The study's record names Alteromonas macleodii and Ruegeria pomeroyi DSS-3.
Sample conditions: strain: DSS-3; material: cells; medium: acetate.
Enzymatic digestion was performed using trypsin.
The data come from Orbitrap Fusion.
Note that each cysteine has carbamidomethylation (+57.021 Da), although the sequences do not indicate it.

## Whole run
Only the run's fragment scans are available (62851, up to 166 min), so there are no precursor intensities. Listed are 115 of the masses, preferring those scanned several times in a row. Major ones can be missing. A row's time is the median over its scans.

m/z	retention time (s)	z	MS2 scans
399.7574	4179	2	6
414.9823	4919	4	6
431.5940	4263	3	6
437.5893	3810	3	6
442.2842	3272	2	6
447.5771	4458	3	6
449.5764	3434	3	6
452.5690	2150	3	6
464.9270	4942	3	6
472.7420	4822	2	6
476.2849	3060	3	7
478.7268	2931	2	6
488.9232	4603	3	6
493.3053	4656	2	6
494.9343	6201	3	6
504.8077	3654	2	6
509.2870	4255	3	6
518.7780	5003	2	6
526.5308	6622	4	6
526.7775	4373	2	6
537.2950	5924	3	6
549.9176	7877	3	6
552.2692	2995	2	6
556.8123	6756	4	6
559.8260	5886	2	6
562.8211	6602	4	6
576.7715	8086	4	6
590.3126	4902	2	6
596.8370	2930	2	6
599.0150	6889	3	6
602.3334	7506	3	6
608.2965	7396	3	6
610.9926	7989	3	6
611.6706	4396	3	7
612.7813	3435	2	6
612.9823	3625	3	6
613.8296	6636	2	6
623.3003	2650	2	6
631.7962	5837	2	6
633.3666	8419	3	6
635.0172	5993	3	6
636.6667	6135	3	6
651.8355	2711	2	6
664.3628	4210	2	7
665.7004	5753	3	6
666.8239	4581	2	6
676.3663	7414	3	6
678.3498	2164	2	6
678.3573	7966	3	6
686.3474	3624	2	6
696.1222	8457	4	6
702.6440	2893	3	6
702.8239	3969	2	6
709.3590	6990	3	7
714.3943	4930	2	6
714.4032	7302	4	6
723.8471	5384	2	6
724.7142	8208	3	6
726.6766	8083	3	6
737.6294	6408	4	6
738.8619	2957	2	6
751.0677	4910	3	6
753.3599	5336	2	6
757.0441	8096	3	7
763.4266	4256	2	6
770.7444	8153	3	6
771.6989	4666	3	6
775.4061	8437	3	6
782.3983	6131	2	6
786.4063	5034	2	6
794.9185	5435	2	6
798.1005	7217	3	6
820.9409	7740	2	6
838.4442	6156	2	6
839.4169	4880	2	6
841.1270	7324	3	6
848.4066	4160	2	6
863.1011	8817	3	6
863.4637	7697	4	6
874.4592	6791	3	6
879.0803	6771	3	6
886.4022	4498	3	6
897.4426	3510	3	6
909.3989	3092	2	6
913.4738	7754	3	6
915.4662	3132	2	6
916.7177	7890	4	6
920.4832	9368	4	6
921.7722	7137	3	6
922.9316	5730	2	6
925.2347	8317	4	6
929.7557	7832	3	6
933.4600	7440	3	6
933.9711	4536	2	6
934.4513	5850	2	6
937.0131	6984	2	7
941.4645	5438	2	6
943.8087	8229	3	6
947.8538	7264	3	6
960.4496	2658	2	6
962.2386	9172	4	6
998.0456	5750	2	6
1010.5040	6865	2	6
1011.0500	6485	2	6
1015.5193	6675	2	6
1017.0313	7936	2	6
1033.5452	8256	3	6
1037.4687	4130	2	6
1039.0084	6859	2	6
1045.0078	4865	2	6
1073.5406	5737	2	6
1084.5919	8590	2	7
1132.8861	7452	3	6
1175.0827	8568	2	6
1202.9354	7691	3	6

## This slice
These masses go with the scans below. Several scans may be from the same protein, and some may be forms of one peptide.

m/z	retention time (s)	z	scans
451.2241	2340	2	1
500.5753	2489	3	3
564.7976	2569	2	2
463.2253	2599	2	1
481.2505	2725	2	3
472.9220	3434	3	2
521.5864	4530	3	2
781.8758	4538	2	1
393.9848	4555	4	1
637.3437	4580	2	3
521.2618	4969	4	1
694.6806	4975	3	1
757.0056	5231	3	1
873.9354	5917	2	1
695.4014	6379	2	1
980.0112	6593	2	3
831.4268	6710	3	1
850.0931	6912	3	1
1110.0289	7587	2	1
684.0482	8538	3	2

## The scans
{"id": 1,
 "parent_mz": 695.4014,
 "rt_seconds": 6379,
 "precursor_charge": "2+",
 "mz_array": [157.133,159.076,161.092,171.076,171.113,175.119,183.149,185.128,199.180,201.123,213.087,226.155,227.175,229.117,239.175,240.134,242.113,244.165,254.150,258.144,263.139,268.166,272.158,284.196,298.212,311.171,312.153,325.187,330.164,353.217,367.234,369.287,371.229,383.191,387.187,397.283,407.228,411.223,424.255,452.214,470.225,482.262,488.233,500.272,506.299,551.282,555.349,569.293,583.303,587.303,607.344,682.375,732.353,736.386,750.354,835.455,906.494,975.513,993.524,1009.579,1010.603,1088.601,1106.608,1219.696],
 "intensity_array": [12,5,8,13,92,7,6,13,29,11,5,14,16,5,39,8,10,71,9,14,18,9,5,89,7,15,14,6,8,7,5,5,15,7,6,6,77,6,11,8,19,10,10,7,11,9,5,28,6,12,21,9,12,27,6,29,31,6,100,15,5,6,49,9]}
Leading candidate: VAILSAVETVYPK
Certainty: firm, 99%
Fragment assignments:
157.133: internal AI-CO
159.076: internal SA
171.113: b2
185.128: internal AI
199.180: internal IL-CO
201.123: internal LS
226.155: y2-H2O
227.175: internal IL
229.117: internal VE
240.134: internal SAV-H2O
244.165: y2
254.150: internal LSA-H2O
258.144: internal SAV
263.139: internal VY
272.158: internal LSA
284.196: b3
298.212: internal AIL
312.153: internal VET-H2O
330.164: internal VET
369.287: a4
371.229: internal LSAV
387.187: internal SAVE
397.283: b4
407.228: y3
506.299: y4
555.349: b6
607.344: y5
736.386: y6
835.455: y7
906.494: y8
975.513: y9-H2O
993.524: y9
1088.601: y10-H2O
1106.608: y10
1219.696: y11

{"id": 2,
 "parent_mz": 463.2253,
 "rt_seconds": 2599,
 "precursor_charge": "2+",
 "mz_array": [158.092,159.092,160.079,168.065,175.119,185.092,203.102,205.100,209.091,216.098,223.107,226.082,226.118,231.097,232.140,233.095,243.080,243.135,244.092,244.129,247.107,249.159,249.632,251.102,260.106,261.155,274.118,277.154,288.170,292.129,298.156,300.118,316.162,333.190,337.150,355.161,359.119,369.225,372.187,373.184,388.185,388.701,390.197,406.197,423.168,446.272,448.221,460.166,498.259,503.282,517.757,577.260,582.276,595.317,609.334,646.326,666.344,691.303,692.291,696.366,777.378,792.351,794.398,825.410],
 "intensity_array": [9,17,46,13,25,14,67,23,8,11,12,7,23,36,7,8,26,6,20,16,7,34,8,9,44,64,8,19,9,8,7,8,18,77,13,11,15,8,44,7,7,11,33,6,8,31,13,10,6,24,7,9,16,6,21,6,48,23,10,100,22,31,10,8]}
Leading candidate: MQYIENK
Certainty: firm, 99%
Fragment assignments:
243.080: b2-NH3
244.129: y2-NH3
260.106: b2
261.155: y2
372.187: y3-H2O
388.185: internal YIE-H2O
388.701: y6-H2O++
390.197: y3
406.197: internal YIE
423.168: b3
503.282: y4
666.344: y5
777.378: y6-NH3
794.398: y6
Likely also present: MTNEDWK (2+, m/z 462.20): b2 233.095, y2 333.190, y3 448.221, y4 577.260, y5 691.303, y6 792.351

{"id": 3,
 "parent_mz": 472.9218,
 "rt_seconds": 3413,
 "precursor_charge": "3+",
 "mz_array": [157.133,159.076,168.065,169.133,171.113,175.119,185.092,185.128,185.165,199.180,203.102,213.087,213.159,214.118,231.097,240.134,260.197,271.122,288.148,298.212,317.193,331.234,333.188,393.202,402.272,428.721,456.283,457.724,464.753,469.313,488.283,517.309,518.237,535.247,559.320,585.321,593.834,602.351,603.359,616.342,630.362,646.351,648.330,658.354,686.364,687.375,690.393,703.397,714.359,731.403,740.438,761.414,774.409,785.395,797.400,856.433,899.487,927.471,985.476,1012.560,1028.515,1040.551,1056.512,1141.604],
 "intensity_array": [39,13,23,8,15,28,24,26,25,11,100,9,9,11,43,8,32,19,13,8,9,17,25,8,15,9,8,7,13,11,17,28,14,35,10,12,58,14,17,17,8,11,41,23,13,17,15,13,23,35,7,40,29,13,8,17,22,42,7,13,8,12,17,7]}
Leading candidate: TEMRPVTEAAAIK
Certainty: firm, 99%
Fragment assignments:
203.102: a2
213.087: b2-H2O
214.118: internal AAA
231.097: b2
260.197: y2
331.234: y3
402.272: y4
456.283: y5-NH3
518.237: b4
535.247: b10-NH3++
585.321: y6-NH3
593.834: y11++
602.351: y6
658.354: y12++
686.364: a6
703.397: y7
714.359: b6
797.400: b7-H2O
Likely also present: AIILSDGTR (2+, m/z 473.27): y1 175.119, b2 185.128, b3 298.212, y3 333.188, y6 648.330, y7 761.414

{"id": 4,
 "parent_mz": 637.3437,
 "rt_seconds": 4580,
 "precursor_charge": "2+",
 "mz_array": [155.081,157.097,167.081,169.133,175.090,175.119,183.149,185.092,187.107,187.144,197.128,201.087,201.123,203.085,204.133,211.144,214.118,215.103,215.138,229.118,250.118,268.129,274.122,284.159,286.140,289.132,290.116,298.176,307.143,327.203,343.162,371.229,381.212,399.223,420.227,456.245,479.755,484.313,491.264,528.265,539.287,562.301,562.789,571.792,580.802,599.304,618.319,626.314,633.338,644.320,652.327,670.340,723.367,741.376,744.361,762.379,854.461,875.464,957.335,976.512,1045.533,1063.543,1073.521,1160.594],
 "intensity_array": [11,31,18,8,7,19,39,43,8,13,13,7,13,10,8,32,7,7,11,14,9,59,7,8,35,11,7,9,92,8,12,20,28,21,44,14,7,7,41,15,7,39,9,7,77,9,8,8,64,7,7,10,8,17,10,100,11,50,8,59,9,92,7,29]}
Leading candidate: IPSTIEAAALCK
Certainty: firm, 99%
Fragment assignments:
157.097: internal PS-CO
167.081: internal PS-H2O
183.149: a2
185.092: internal PS
187.144: internal TI-CO
197.128: internal TI-H2O
201.087: internal EA
211.144: b2
214.118: internal AAA
215.138: internal TI
268.129: internal PST-H2O
274.122: internal LC
286.140: internal PST
289.132: y2-H2O
290.116: y2-NH3
298.176: b3
307.143: y2
327.203: internal AAAL
343.162: internal EAAA
371.229: a4
381.212: b4-H2O
399.223: b4
420.227: y3
479.755: y9-H2O++
491.264: y4
528.265: internal PSTIE
562.301: y5
571.792: y11-H2O++
580.802: y11++
599.304: internal PSTIEA
633.338: y6
762.379: y7
854.461: b9
875.464: y8
976.512: y9
1045.533: y10-H2O
1063.543: y10
1160.594: y11

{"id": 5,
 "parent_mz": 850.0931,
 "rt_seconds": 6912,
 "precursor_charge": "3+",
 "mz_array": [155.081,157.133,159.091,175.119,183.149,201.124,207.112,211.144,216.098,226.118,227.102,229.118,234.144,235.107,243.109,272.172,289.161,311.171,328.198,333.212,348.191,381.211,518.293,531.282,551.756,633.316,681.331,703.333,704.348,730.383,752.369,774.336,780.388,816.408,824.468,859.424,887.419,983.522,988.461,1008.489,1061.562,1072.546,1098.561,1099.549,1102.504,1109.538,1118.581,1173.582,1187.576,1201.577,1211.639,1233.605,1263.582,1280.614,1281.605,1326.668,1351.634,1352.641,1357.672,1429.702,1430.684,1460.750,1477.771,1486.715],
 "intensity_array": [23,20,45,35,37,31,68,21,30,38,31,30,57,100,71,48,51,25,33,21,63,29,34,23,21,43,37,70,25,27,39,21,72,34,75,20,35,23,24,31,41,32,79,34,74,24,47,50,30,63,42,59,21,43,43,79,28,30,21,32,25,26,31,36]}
Leading candidate: MWDRGQITGGVLDGPLAFDNAVSK picked at isotope +1
Certainty: firm, 99%
Fragment assignments:
159.091: W immonium
216.098: internal TGG
234.144: y2
333.212: y3
518.293: y5
531.282: y10++
551.756: b10++
633.316: y6
774.336: b6
780.388: y7
859.424: a7
887.419: b7
988.461: b8
1061.562: y10
1102.504: b10
1118.581: y11
1173.582: a11
1201.577: b11
1233.605: y12
1429.702: b13
1486.715: b14

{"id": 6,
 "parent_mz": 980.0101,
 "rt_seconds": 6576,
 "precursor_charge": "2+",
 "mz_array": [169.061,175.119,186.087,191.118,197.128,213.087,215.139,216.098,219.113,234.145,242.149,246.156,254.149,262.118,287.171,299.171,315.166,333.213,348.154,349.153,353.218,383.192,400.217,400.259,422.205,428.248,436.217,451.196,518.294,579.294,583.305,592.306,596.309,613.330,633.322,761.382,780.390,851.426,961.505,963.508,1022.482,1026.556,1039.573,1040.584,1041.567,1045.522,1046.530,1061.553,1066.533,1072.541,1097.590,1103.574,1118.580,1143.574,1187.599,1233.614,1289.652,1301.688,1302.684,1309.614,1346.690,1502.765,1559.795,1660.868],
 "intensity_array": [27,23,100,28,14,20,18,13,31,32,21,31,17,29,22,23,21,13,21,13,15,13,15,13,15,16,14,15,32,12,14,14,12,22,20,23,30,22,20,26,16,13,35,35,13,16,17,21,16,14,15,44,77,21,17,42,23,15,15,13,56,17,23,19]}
Leading candidate: GQITGGVLDGPLAFDNAVSK
Certainty: firm, 99%
Fragment assignments:
169.061: b2-NH3
186.087: b2
191.118: internal AF-CO
197.128: internal IT-H2O
215.139: internal IT
216.098: internal TGG
219.113: internal AF
234.145: y2
242.149: internal QI
299.171: b3
315.166: internal TGGV
333.213: y3
383.192: b4-NH3
400.217: b4
518.294: y5
596.309: b7-NH3
613.330: b7
633.322: y6
780.390: y7
851.426: y8
1061.553: y10
1118.580: y11
1233.614: y12
1346.690: y13
1502.765: y15
1559.795: y16
1660.868: y17

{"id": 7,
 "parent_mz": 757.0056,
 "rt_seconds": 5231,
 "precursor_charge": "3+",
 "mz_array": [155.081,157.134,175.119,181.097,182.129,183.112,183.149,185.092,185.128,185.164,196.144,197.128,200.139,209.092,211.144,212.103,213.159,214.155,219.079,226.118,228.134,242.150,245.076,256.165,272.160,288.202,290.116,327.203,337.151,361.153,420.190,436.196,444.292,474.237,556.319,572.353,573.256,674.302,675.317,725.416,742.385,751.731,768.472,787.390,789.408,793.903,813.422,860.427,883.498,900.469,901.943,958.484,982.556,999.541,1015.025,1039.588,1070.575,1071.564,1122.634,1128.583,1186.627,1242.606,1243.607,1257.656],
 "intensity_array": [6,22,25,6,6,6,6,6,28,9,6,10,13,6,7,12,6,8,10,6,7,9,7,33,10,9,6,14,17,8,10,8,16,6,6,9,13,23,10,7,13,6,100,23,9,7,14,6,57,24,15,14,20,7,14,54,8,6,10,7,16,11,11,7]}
Leading candidate: EPQTYEDYDEVIITHTCR
Certainty: firm, 99%
Fragment assignments:
175.119: y1
209.092: b2-H2O
337.151: b3-H2O
436.196: y3
573.256: y4
674.302: y5
787.390: y6
900.469: y7
999.541: y8
1128.583: y9
1243.607: y10
Likely also present: ALAAM(ox)GVDPVQGVLR (2+, m/z 756.91): b2 185.128, b3 256.165, y2 288.202, b4 327.203, y4 444.292, b5 474.237, y5 572.353, y7 768.472, y8 883.498, y10 1039.588, y11 1186.627, y12 1257.656

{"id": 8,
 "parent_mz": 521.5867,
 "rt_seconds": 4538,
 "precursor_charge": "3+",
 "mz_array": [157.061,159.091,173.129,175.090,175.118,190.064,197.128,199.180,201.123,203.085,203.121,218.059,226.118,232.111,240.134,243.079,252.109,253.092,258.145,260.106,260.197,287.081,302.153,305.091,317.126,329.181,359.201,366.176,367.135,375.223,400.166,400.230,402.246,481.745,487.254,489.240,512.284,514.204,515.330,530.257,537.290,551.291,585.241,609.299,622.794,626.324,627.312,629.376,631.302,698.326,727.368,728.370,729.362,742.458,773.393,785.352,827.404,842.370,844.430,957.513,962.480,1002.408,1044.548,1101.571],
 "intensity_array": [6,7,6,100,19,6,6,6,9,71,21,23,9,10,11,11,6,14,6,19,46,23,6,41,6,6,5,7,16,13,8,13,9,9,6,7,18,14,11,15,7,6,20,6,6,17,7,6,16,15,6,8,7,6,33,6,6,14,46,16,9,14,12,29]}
Leading candidate: AMVCGSLAFNHDIK
Certainty: firm, 99%
Fragment assignments:
173.129: internal SL-CO
175.090: a2
190.064: internal CG-CO
201.123: internal SL
203.085: b2
218.059: internal CG
232.111: internal VC-CO
240.134: internal GSL-H2O
252.109: internal NH
253.092: internal HD
258.145: internal GSL
260.106: internal VC
260.197: y2
287.081: internal CGS-H2O
302.153: b3
305.091: internal CGS
317.126: internal VCG
329.181: internal GSLA
366.176: internal HDI
367.135: internal NHD
375.223: y3
512.284: y4
514.204: internal FNHD
551.291: y10++
609.299: y5-NH3
622.794: y11-NH3++
626.324: y5
631.302: y11++
773.393: y6
827.404: y7-NH3
844.430: y7
957.513: y8
1044.548: y9
1101.571: y10

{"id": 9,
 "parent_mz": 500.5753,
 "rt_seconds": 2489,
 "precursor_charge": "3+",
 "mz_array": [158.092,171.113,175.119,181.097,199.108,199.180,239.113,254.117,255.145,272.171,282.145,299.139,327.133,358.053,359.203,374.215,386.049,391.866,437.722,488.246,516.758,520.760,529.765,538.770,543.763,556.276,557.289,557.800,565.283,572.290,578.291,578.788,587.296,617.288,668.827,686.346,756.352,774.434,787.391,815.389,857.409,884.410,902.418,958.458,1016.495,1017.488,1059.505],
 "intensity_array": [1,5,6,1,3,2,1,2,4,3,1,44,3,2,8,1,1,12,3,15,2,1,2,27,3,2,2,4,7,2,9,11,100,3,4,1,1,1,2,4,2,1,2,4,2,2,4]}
Leading candidate: YYPTTTREESPR
Certainty: firm, 99%
Fragment assignments:
158.092: y1-NH3
171.113: internal PT-CO
175.119: y1
181.097: internal PT-H2O
199.108: internal PT
255.145: y2-NH3
272.171: y2
299.139: a2
327.133: b2
359.203: y3
391.866: y10+++
437.722: y7++
488.246: y4
529.765: y9-H2O++
538.770: y9++
578.291: y10-H2O++
578.788: y10-NH3++
587.296: y10++
617.288: y5
668.827: y11++
686.346: internal PTTTRE
857.409: y7-NH3
958.458: y8-NH3
1059.505: y9-NH3

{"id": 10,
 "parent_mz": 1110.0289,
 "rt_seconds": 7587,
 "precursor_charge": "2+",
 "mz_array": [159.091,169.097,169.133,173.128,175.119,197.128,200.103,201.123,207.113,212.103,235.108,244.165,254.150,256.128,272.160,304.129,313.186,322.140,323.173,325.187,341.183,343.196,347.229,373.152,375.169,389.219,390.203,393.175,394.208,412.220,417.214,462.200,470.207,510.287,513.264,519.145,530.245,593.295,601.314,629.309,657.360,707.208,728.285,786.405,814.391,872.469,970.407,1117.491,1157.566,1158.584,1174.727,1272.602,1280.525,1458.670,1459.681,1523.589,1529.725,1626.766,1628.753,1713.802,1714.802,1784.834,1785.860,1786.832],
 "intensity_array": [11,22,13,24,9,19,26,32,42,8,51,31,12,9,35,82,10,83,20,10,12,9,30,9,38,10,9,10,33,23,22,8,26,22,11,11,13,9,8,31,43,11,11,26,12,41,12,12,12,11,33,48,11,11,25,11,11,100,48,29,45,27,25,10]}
Leading candidate: AYSIASPAWDEELEFYSIK
Certainty: firm, 99%
Fragment assignments:
159.091: W immonium
169.097: internal PA
173.128: internal SI-CO
201.123: internal SI
207.113: a2
235.108: b2
254.150: internal SIA-H2O
256.128: internal ASP
272.160: internal SIA
304.129: b3-H2O
322.140: b3
347.229: y3
373.152: internal AWD
390.203: internal LEF
417.214: b4-H2O
470.207: internal PAWD
510.287: y4
593.295: b6
657.360: y5
728.285: internal PAWDEE
786.405: y6
1157.566: y9
1272.602: y10
1458.670: y11
1529.725: y12
1626.766: y13
1713.802: y14
1714.802: y14 M+1
1784.834: y15

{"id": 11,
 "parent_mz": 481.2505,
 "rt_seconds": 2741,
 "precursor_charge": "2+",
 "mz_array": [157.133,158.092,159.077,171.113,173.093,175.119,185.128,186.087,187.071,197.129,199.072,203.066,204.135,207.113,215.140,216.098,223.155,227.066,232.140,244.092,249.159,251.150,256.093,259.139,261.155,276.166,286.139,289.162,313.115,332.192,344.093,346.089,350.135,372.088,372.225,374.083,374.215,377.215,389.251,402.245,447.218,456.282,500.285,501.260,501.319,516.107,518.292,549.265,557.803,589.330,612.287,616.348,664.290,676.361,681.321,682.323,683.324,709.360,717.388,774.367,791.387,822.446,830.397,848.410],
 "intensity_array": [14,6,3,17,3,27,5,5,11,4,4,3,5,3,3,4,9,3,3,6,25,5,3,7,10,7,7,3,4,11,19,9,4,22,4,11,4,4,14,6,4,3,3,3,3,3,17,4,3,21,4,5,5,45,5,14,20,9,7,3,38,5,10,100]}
Leading candidate: IGDSAELTR
Certainty: firm, 99%
Fragment assignments:
158.092: y1-NH3
159.077: internal SA
171.113: b2
175.119: y1
197.129: internal LT-H2O
203.066: internal DS
215.140: internal LT
259.139: y2-NH3
276.166: y2
286.139: b3
372.225: y3-NH3
389.251: y3
500.285: y4-H2O
518.292: y4
589.330: y5
676.361: y6
774.367: y7-NH3
791.387: y7
830.397: y8-H2O
848.410: y8

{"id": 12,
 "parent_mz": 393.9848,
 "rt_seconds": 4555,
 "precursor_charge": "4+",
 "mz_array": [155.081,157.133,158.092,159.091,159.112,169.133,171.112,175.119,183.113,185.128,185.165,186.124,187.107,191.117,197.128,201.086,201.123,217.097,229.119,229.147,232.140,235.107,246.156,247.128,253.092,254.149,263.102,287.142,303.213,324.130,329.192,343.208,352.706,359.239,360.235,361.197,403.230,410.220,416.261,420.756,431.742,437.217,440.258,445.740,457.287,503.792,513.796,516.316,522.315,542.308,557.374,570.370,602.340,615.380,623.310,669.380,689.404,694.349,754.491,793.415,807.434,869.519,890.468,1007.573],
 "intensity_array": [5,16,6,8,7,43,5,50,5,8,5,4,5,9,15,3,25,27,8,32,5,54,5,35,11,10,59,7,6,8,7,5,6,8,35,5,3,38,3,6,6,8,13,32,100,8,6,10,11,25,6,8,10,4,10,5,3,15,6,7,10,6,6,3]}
Leading candidate: PVGTLVHDALLPGKR
Certainty: firm, 99%
Fragment assignments:
155.081: internal PG
157.133: internal AL-CO
158.092: y1-NH3
169.133: a2
175.119: y1
185.128: internal AL
186.124: internal GK
197.128: b2
229.147: y4++
253.092: internal HD
254.149: b3
303.213: y2
324.130: internal HDA
343.208: y3-NH3
352.706: b7++
360.235: y3
410.220: b8++
437.217: internal HDAL
440.258: y4-NH3
445.740: b9++
457.287: y4
503.792: y9++
570.370: y5
754.491: y7
869.519: y8
890.468: b9

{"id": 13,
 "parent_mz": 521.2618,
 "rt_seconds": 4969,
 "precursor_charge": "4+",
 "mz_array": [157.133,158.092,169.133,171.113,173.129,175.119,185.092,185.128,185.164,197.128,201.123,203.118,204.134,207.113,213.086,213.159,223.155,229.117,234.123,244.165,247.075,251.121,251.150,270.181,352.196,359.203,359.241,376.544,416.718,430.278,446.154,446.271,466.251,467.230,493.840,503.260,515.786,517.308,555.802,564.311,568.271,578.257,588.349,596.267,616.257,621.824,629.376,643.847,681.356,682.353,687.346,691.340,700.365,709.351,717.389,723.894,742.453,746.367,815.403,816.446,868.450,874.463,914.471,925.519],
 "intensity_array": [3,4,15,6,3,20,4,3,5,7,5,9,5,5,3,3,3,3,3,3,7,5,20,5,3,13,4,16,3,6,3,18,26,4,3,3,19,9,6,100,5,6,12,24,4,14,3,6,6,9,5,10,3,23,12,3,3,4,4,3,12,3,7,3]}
Leading candidate: LHTDELMDPVVDRDTGLR
Certainty: firm, 99%
Fragment assignments:
158.092: y1-NH3
169.133: internal PV-CO
171.113: internal GL
175.119: y1
185.092: internal DP-CO
197.128: internal PV
213.086: internal DP
223.155: a2
247.075: internal MD
251.150: b2
352.196: b3
359.203: y6++
376.544: y10+++
416.718: y7++
446.271: y4
466.251: y8++
515.786: y9++
555.802: y10-NH3++
564.311: y10++
568.271: a5
578.257: b5-H2O
596.267: b5
621.824: y11++
681.356: a6
682.353: internal PVVDRD
687.346: y12++
691.340: b6-H2O
709.351: b6
815.403: y7-NH3
914.471: y8-NH3

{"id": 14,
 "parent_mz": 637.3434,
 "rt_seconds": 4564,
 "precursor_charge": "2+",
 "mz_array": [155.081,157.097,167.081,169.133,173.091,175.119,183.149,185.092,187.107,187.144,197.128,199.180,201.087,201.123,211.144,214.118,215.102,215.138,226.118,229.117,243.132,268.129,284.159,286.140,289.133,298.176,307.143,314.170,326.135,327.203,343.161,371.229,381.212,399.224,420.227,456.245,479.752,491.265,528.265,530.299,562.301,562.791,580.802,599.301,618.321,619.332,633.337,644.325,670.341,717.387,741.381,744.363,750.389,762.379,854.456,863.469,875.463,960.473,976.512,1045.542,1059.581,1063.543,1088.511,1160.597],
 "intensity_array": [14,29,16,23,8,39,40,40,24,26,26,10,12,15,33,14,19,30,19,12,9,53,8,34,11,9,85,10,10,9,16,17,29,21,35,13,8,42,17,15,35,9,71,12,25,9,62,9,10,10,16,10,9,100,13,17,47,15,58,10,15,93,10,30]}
Same precursor as scan 4 and at about the same time. The peaks in common include scan 4's y5, y6, y7, y8, y9, y10, y11 and y11++.
Leading candidate: IPSTIEAAALCK
Certainty: firm, 99%
Fragment assignments:
157.097: internal PS-CO
167.081: internal PS-H2O
173.091: internal EA-CO
183.149: a2
185.092: internal PS
187.144: internal TI-CO
197.128: internal TI-H2O
201.087: internal EA
211.144: b2
214.118: internal AAA
215.138: internal TI
243.132: internal IE
268.129: internal PST-H2O
286.140: internal PST
289.133: y2-H2O
298.176: b3
307.143: y2
327.203: internal AAAL
343.161: internal EAAA
371.229: a4
381.212: b4-H2O
399.224: b4
420.227: y3
479.752: y9-H2O++
491.265: y4
528.265: internal PSTIE
562.301: y5
580.802: y11++
599.301: internal PSTIEA
633.337: y6
744.363: y7-H2O
762.379: y7
854.456: b9
875.463: y8
976.512: y9
1045.542: y10-H2O
1063.543: y10
1160.597: y11
Likely also present: DVVDQVGADVTR (2+, m/z 637.32): y1 175.119, b2 215.102, b3 314.170, y6 618.321, y7 717.387, y9 960.473

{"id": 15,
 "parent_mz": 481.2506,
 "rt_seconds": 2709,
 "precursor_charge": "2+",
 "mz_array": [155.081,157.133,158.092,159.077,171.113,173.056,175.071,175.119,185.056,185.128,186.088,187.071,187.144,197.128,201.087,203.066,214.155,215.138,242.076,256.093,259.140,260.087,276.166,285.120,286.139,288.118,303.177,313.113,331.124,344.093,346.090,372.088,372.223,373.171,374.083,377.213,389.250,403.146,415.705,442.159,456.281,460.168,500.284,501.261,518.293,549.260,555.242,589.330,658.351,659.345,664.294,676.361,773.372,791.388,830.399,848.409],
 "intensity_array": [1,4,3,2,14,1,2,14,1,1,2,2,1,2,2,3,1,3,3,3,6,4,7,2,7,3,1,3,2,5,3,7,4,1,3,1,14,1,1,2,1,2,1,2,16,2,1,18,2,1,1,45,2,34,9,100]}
Same precursor as scan 11. Recurring here: that scan's y1, y2, y3, y4, y5, y6, y7 and y8.
Leading candidate: IGDSAELTR
Certainty: firm, 99%
Fragment assignments:
158.092: y1-NH3
159.077: internal SA
171.113: b2
173.056: internal GD
175.071: internal DS-CO
175.119: y1
185.056: internal DS-H2O
187.144: internal LT-CO
197.128: internal LT-H2O
201.087: internal AE
203.066: internal DS
215.138: internal LT
242.076: internal GDS-H2O
259.140: y2-NH3
260.087: internal GDS
276.166: y2
286.139: b3
288.118: internal SAE
331.124: internal GDSA
372.223: y3-NH3
373.171: b4
389.250: y3
403.146: internal DSAE
415.705: y8-H2O++
500.284: y4-H2O
501.261: y4-NH3
518.293: y4
555.242: b6-H2O
589.330: y5
658.351: y6-H2O
676.361: y6
773.372: y7-H2O
791.388: y7
830.399: y8-H2O
848.409: y8

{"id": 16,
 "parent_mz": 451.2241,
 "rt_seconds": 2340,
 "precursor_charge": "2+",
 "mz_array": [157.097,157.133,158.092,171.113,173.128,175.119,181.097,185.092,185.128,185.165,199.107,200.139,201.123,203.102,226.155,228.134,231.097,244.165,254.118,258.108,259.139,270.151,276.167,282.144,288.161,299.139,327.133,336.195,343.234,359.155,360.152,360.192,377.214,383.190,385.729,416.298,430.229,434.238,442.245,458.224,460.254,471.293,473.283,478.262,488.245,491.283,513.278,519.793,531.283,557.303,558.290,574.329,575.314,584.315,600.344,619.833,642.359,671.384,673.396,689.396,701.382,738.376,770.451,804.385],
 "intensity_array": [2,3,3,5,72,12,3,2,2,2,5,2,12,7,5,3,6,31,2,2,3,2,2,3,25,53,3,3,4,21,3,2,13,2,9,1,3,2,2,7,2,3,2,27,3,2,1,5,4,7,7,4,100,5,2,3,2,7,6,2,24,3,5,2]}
Relative to scan 9, this peptide measures about 598.27 Da lighter. The peaks in common include scan 9's b2 and y1. Moved by the same mass, divided by the ion's charge: scan 9's y10++ to 288.161 (y5++ here).
Leading candidate: YYPTTTR
Certainty: firm, 99%
Fragment assignments:
158.092: y1-NH3
171.113: internal PT-CO
175.119: y1
181.097: internal PT-H2O
185.092: internal TT-H2O
199.107: internal PT
203.102: internal TT
259.139: y2-NH3
276.167: y2
288.161: y5++
299.139: a2
327.133: b2
360.192: y3-NH3
377.214: y3
460.254: y4-H2O
478.262: y4
557.303: y5-H2O
558.290: y5-NH3
575.314: y5
738.376: y6

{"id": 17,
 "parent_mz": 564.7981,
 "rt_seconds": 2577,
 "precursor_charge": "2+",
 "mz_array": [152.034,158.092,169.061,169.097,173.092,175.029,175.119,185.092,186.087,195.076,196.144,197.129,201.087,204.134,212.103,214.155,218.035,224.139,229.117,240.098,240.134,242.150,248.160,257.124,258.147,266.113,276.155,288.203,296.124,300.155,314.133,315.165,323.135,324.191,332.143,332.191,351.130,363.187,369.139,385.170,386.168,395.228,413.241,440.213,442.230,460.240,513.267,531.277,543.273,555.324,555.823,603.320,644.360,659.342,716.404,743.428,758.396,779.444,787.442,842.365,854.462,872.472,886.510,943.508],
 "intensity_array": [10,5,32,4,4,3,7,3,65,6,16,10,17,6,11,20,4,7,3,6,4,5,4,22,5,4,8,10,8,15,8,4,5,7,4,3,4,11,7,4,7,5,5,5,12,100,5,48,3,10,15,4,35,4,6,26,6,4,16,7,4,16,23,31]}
Leading candidate: GQAEVIAPSEK
Certainty: firm, 99%
Fragment assignments:
158.092: a2
169.061: b2-NH3
169.097: internal AP
173.092: internal AE-CO
185.092: internal PS
186.087: b2
201.087: internal AE
229.117: internal EV
240.098: b3-NH3
257.124: b3
258.147: y2-H2O
276.155: y2
296.124: internal PSE-H2O
300.155: internal AEV
314.133: internal PSE
363.187: y3
369.139: b4-NH3
385.170: internal APSE
386.168: b4
413.241: internal AEVI
442.230: y4-H2O
460.240: y4
513.267: y5-H2O
531.277: y5
644.360: y6
743.428: y7
854.462: y8-H2O
872.472: y8
943.508: y9
Likely also present: QIVALRDQGK (2+, m/z 564.33): y2 204.134, b2 242.150, y3 332.191, y5 603.320, y6 716.404, y7 787.442, y8 886.510

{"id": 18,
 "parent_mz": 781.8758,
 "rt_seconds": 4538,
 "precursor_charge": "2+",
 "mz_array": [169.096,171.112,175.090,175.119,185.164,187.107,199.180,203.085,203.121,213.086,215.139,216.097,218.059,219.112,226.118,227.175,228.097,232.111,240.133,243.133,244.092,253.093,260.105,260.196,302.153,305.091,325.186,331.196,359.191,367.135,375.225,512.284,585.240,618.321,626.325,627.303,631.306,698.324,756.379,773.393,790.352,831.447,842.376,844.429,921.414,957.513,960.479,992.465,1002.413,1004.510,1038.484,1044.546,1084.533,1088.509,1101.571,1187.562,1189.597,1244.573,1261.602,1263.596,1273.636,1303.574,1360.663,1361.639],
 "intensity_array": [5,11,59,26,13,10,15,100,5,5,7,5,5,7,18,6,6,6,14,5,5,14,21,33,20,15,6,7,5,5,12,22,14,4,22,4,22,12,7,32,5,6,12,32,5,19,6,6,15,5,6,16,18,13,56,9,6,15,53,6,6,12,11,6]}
The same neutral mass as scan 8, at another charge and at about the same time. The peaks in common include that scan's y4, y5, y6, y7, y8, y9, y10 and y11++.
Leading candidate: AMVCGSLAFNHDIK
Certainty: firm, 99%
Fragment assignments:
175.090: a2
203.085: b2
218.059: internal CG
219.112: internal AF
232.111: internal VC-CO
253.093: internal HD
260.105: internal VC
260.196: y2
302.153: b3
305.091: internal CGS
367.135: internal NHD
375.225: y3
512.284: y4
626.325: y5
631.306: y11++
773.393: y6
790.352: b8
844.429: y7
957.513: y8
1044.546: y9
1084.533: y10-NH3
1101.571: y10
1244.573: y11-NH3
1261.602: y11
1360.663: y12

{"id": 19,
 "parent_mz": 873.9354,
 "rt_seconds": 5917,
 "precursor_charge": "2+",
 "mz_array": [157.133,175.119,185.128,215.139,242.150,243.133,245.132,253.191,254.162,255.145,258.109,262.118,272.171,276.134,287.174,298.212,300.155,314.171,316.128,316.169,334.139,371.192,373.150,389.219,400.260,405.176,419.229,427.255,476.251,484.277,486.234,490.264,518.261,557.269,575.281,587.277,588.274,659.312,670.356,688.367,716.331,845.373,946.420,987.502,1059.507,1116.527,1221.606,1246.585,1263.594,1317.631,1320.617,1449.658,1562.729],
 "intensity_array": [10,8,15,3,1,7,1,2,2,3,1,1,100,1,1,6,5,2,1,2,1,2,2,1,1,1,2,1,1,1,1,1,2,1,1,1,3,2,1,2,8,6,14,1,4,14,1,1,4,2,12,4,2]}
Leading candidate: AILEGFGLTEGANSDPR
Certainty: firm, 99%
Fragment assignments:
157.133: a2
175.119: y1
185.128: b2
215.139: internal LT
243.133: internal LE
254.162: y2-H2O
255.145: y2-NH3
258.109: internal EGA
262.118: internal GFG
272.171: y2
298.212: b3
300.155: internal LEG
316.128: internal EGF-H2O
334.139: internal EGF
419.229: internal FGLT
427.255: b4
484.277: b5
588.274: y5
659.312: y6
670.356: b7-H2O
688.367: b7
716.331: y7
845.373: y8
946.420: y9
1059.507: y10
1116.527: y11
1263.594: y12
1320.617: y13
1449.658: y14
1562.729: y15

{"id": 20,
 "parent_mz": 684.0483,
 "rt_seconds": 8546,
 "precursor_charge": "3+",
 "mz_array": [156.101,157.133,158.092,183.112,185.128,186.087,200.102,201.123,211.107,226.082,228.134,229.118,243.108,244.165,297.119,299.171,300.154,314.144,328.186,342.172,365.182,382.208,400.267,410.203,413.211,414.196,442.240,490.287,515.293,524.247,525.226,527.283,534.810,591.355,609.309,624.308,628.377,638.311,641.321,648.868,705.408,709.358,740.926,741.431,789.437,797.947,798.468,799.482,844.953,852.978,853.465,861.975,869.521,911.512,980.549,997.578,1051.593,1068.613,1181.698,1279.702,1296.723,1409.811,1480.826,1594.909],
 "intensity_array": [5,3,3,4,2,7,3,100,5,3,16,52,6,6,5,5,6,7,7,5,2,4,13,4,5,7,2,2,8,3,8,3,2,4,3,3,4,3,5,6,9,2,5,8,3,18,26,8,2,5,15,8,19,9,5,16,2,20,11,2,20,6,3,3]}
Leading candidate: DIVQNAIDLAQALGIDRPK
Certainty: firm, 99%
Fragment assignments:
157.133: internal AI-CO
158.092: internal NA-CO
185.128: internal AI
186.087: internal NA
200.102: internal AQ
201.123: a2
211.107: b2-H2O
228.134: internal VQ
229.118: b2
243.108: internal QN
244.165: y2
299.171: internal NAI
300.154: internal AID
314.144: internal QNA
328.186: b3
400.267: y3
413.211: internal VQNA
414.196: internal NAID
442.240: internal GIDR
490.287: y9-H2O++
515.293: y4
534.810: y10++
591.355: y11++
628.377: y5
641.321: b6
648.868: y12++
705.408: y13++
740.926: y14++
741.431: y14++ M+1
789.437: y15-NH3++
797.947: y15++
852.978: y16-H2O++
853.465: y16-NH3++
861.975: y16++
869.521: y8
911.512: y17++
980.549: y9-NH3
997.578: y9
1051.593: y10-NH3
1068.613: y10
1181.698: y11
1279.702: y12-NH3
1296.723: y12
1409.811: y13

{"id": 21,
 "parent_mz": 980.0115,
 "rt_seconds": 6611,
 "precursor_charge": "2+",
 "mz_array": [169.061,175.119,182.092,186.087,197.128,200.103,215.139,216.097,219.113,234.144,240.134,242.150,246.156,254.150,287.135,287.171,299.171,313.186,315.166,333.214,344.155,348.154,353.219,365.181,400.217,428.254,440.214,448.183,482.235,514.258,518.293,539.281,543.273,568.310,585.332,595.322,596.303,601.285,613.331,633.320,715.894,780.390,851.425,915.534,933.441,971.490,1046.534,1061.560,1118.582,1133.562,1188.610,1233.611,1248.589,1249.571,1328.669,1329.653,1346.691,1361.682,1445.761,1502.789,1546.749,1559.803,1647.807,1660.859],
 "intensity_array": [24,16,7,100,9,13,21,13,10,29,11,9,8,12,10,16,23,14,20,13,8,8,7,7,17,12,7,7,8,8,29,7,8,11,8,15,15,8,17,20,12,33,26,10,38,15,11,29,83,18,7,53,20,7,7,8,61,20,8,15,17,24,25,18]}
Same precursor as scan 6. Shared peaks include that scan's y8, y10, y11, y12, y13, y15, y16 and y17.
Leading candidate: GQITGGVLDGPLAFDNAVSK
Certainty: firm, 99%
Fragment assignments:
169.061: b2-NH3
186.087: b2
197.128: internal IT-H2O
215.139: internal IT
216.097: internal TGG
219.113: internal AF
234.144: y2
242.150: internal QI
299.171: b3
315.166: internal TGGV
333.214: y3
400.217: b4
440.214: b5-NH3
448.183: internal AFDN
514.258: b6
518.293: y5
585.332: a7
595.322: b7-H2O
596.303: b7-NH3
613.331: b7
633.320: y6
780.390: y7
851.425: y8
971.490: p-NH3++
1061.560: y10
1118.582: y11
1233.611: y12
1346.691: y13
1445.761: y14
1502.789: y15
1559.803: y16
1660.859: y17

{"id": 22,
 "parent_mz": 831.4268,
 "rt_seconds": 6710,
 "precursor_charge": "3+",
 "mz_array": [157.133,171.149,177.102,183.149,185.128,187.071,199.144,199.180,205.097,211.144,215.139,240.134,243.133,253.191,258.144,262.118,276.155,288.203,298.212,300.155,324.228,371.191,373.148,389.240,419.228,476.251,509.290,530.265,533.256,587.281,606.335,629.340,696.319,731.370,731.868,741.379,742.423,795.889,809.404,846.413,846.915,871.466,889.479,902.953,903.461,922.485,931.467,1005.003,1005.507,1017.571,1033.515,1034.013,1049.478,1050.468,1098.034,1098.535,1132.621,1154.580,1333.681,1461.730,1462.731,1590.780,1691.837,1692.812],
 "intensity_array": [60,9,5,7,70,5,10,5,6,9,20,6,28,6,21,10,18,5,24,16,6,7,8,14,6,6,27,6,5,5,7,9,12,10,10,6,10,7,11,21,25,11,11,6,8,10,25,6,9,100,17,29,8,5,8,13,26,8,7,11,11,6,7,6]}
Relative to scan 19, this peptide measures about 745.40 Da heavier. The peaks in common include scan 19's b2 and b3. Moved by the same mass: that scan's y2 to 1017.571 (y8 here), y5 to 1333.681 (y11 here), y7 to 1461.730 (y13 here), y8 to 1590.780 (y14 here), y9 to 1691.837 (y15 here).
Leading candidate: AILEGFGLTEGANSDPREFVIEK
Certainty: firm, 99%
Fragment assignments:
157.133: a2
177.102: internal GF-CO
185.128: b2
187.071: internal EG
205.097: internal GF
215.139: internal LT
243.133: internal LE
258.144: y2-H2O
262.118: internal GFG
276.155: y2
298.212: b3
300.155: internal LEG
389.240: y3
419.228: internal FGLT
509.290: y8++
629.340: internal PREFV
731.370: y13++
731.868: y13++ M+1
742.423: internal PREFVI
795.889: y14++
846.413: y15++
846.915: y15++ M+1
902.953: y16++
903.461: y16++ M+1
931.467: y17++
1005.003: y18++
1005.507: y18++ M+1
1017.571: y8
1033.515: y19++
1034.013: y19++ M+1
1098.034: y20++
1098.535: y20++ M+1
1154.580: y21++
1333.681: y11
1461.730: y13
1462.731: y13 M+1
1590.780: y14
1691.837: y15

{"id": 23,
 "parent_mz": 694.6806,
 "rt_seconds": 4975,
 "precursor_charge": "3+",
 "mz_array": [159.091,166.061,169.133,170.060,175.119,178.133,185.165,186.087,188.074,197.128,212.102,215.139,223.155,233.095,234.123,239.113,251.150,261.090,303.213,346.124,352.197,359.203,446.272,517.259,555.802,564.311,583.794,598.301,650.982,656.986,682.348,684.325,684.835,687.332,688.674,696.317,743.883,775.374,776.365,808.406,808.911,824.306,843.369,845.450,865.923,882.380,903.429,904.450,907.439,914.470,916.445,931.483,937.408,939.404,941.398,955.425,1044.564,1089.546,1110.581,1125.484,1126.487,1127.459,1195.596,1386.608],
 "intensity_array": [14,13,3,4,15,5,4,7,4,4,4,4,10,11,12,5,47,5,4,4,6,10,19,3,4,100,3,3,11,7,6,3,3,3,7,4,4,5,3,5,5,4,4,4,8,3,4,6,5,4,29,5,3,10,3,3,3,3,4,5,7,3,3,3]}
The same neutral mass as scan 13, at another charge and at about the same time. Shared peaks include that scan's b2, b3, y1, y4, y6++ and y10++.
Leading candidate: LHTDELMDPVVDRDTGLR
Certainty: firm, 99%
Fragment assignments:
169.133: internal PV-CO
175.119: y1
197.128: internal PV
223.155: a2
239.113: internal HT
251.150: b2
346.124: internal TDE
352.197: b3
359.203: y6++
446.272: y4
555.802: y10-NH3++
564.311: y10++
656.986: y17+++
682.348: internal PVVDRD
688.674: p-H2O+++
743.883: y13++
808.406: y14++
808.911: y14++ M+1
865.923: y15++
907.439: y16-H2O++
914.470: y8-NH3
916.445: y16++
937.408: b8-H2O
955.425: b8
1110.581: y10-NH3

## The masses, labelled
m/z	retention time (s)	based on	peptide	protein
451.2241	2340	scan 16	YYPTTTR	ferredoxin--NADP(+) reductase (Q5LQ59)
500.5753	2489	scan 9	YYPTTTREESPR	ferredoxin--NADP(+) reductase (Q5LQ59)
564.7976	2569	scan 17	GQAEVIAPSEK	MaoC family protein/phosphate acetyl/butaryl transferase (Q5LWR7)
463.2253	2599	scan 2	MQYIENK	MaoC family protein/phosphate acetyl/butaryl transferase (Q5LWR7)
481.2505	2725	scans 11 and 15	IGDSAELTR	MaoC family protein/phosphate acetyl/butaryl transferase (Q5LWR7)
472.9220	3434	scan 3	TEMRPVTEAAAIK	ferredoxin--NADP(+) reductase (Q5LQ59)
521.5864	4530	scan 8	AMVCGSLAFNHDIK	ferredoxin--NADP(+) reductase (Q5LQ59)
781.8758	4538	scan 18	AMVCGSLAFNHDIK	ferredoxin--NADP(+) reductase (Q5LQ59)
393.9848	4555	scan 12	PVGTLVHDALLPGKR	ferredoxin--NADP(+) reductase (Q5LQ59)
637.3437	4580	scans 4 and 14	IPSTIEAAALCK	MaoC family protein/phosphate acetyl/butaryl transferase (Q5LWR7)
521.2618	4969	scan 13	LHTDELMDPVVDRDTGLR	MaoC family protein/phosphate acetyl/butaryl transferase (Q5LWR7)
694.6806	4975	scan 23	LHTDELMDPVVDRDTGLR	MaoC family protein/phosphate acetyl/butaryl transferase (Q5LWR7)
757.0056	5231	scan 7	EPQTYEDYDEVIITHTCR	ferredoxin--NADP(+) reductase (Q5LQ59)
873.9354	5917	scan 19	AILEGFGLTEGANSDPR	ferredoxin--NADP(+) reductase (Q5LQ59)
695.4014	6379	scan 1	VAILSAVETVYPK	MaoC family protein/phosphate acetyl/butaryl transferase (Q5LWR7)
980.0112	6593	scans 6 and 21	GQITGGVLDGPLAFDNAVSK	MaoC family protein/phosphate acetyl/butaryl transferase (Q5LWR7)
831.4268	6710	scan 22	AILEGFGLTEGANSDPREFVIEK	ferredoxin--NADP(+) reductase (Q5LQ59)
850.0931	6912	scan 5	MWDRGQITGGVLDGPLAFDNAVSK picked at isotope +1	MaoC family protein/phosphate acetyl/butaryl transferase (Q5LWR7)
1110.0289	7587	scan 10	AYSIASPAWDEELEFYSIK	ferredoxin--NADP(+) reductase (Q5LQ59)
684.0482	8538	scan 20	DIVQNAIDLAQALGIDRPK	MaoC family protein/phosphate acetyl/butaryl transferase (Q5LWR7)

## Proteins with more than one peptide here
- Scans 1, 2, 4, 5, 6, 11, 13, 14, 15, 17, 20, 21 and 23: 9 peptides of MaoC family protein/phosphate acetyl/butaryl transferase (SPO0115, Q5LWR7). These scans cover residues 1-7, 14-22, 133-143, 258-275 and 313-380 of its 464 residues.
- Scans 3, 7, 8, 9, 10, 12, 16, 18, 19 and 22: 9 peptides of ferredoxin--NADP(+) reductase (SPO2637, Q5LQ59). These scans cover residues 2-14, 68-86, 111-125, 144-161, 196-207 and 237-273 of its 277 residues.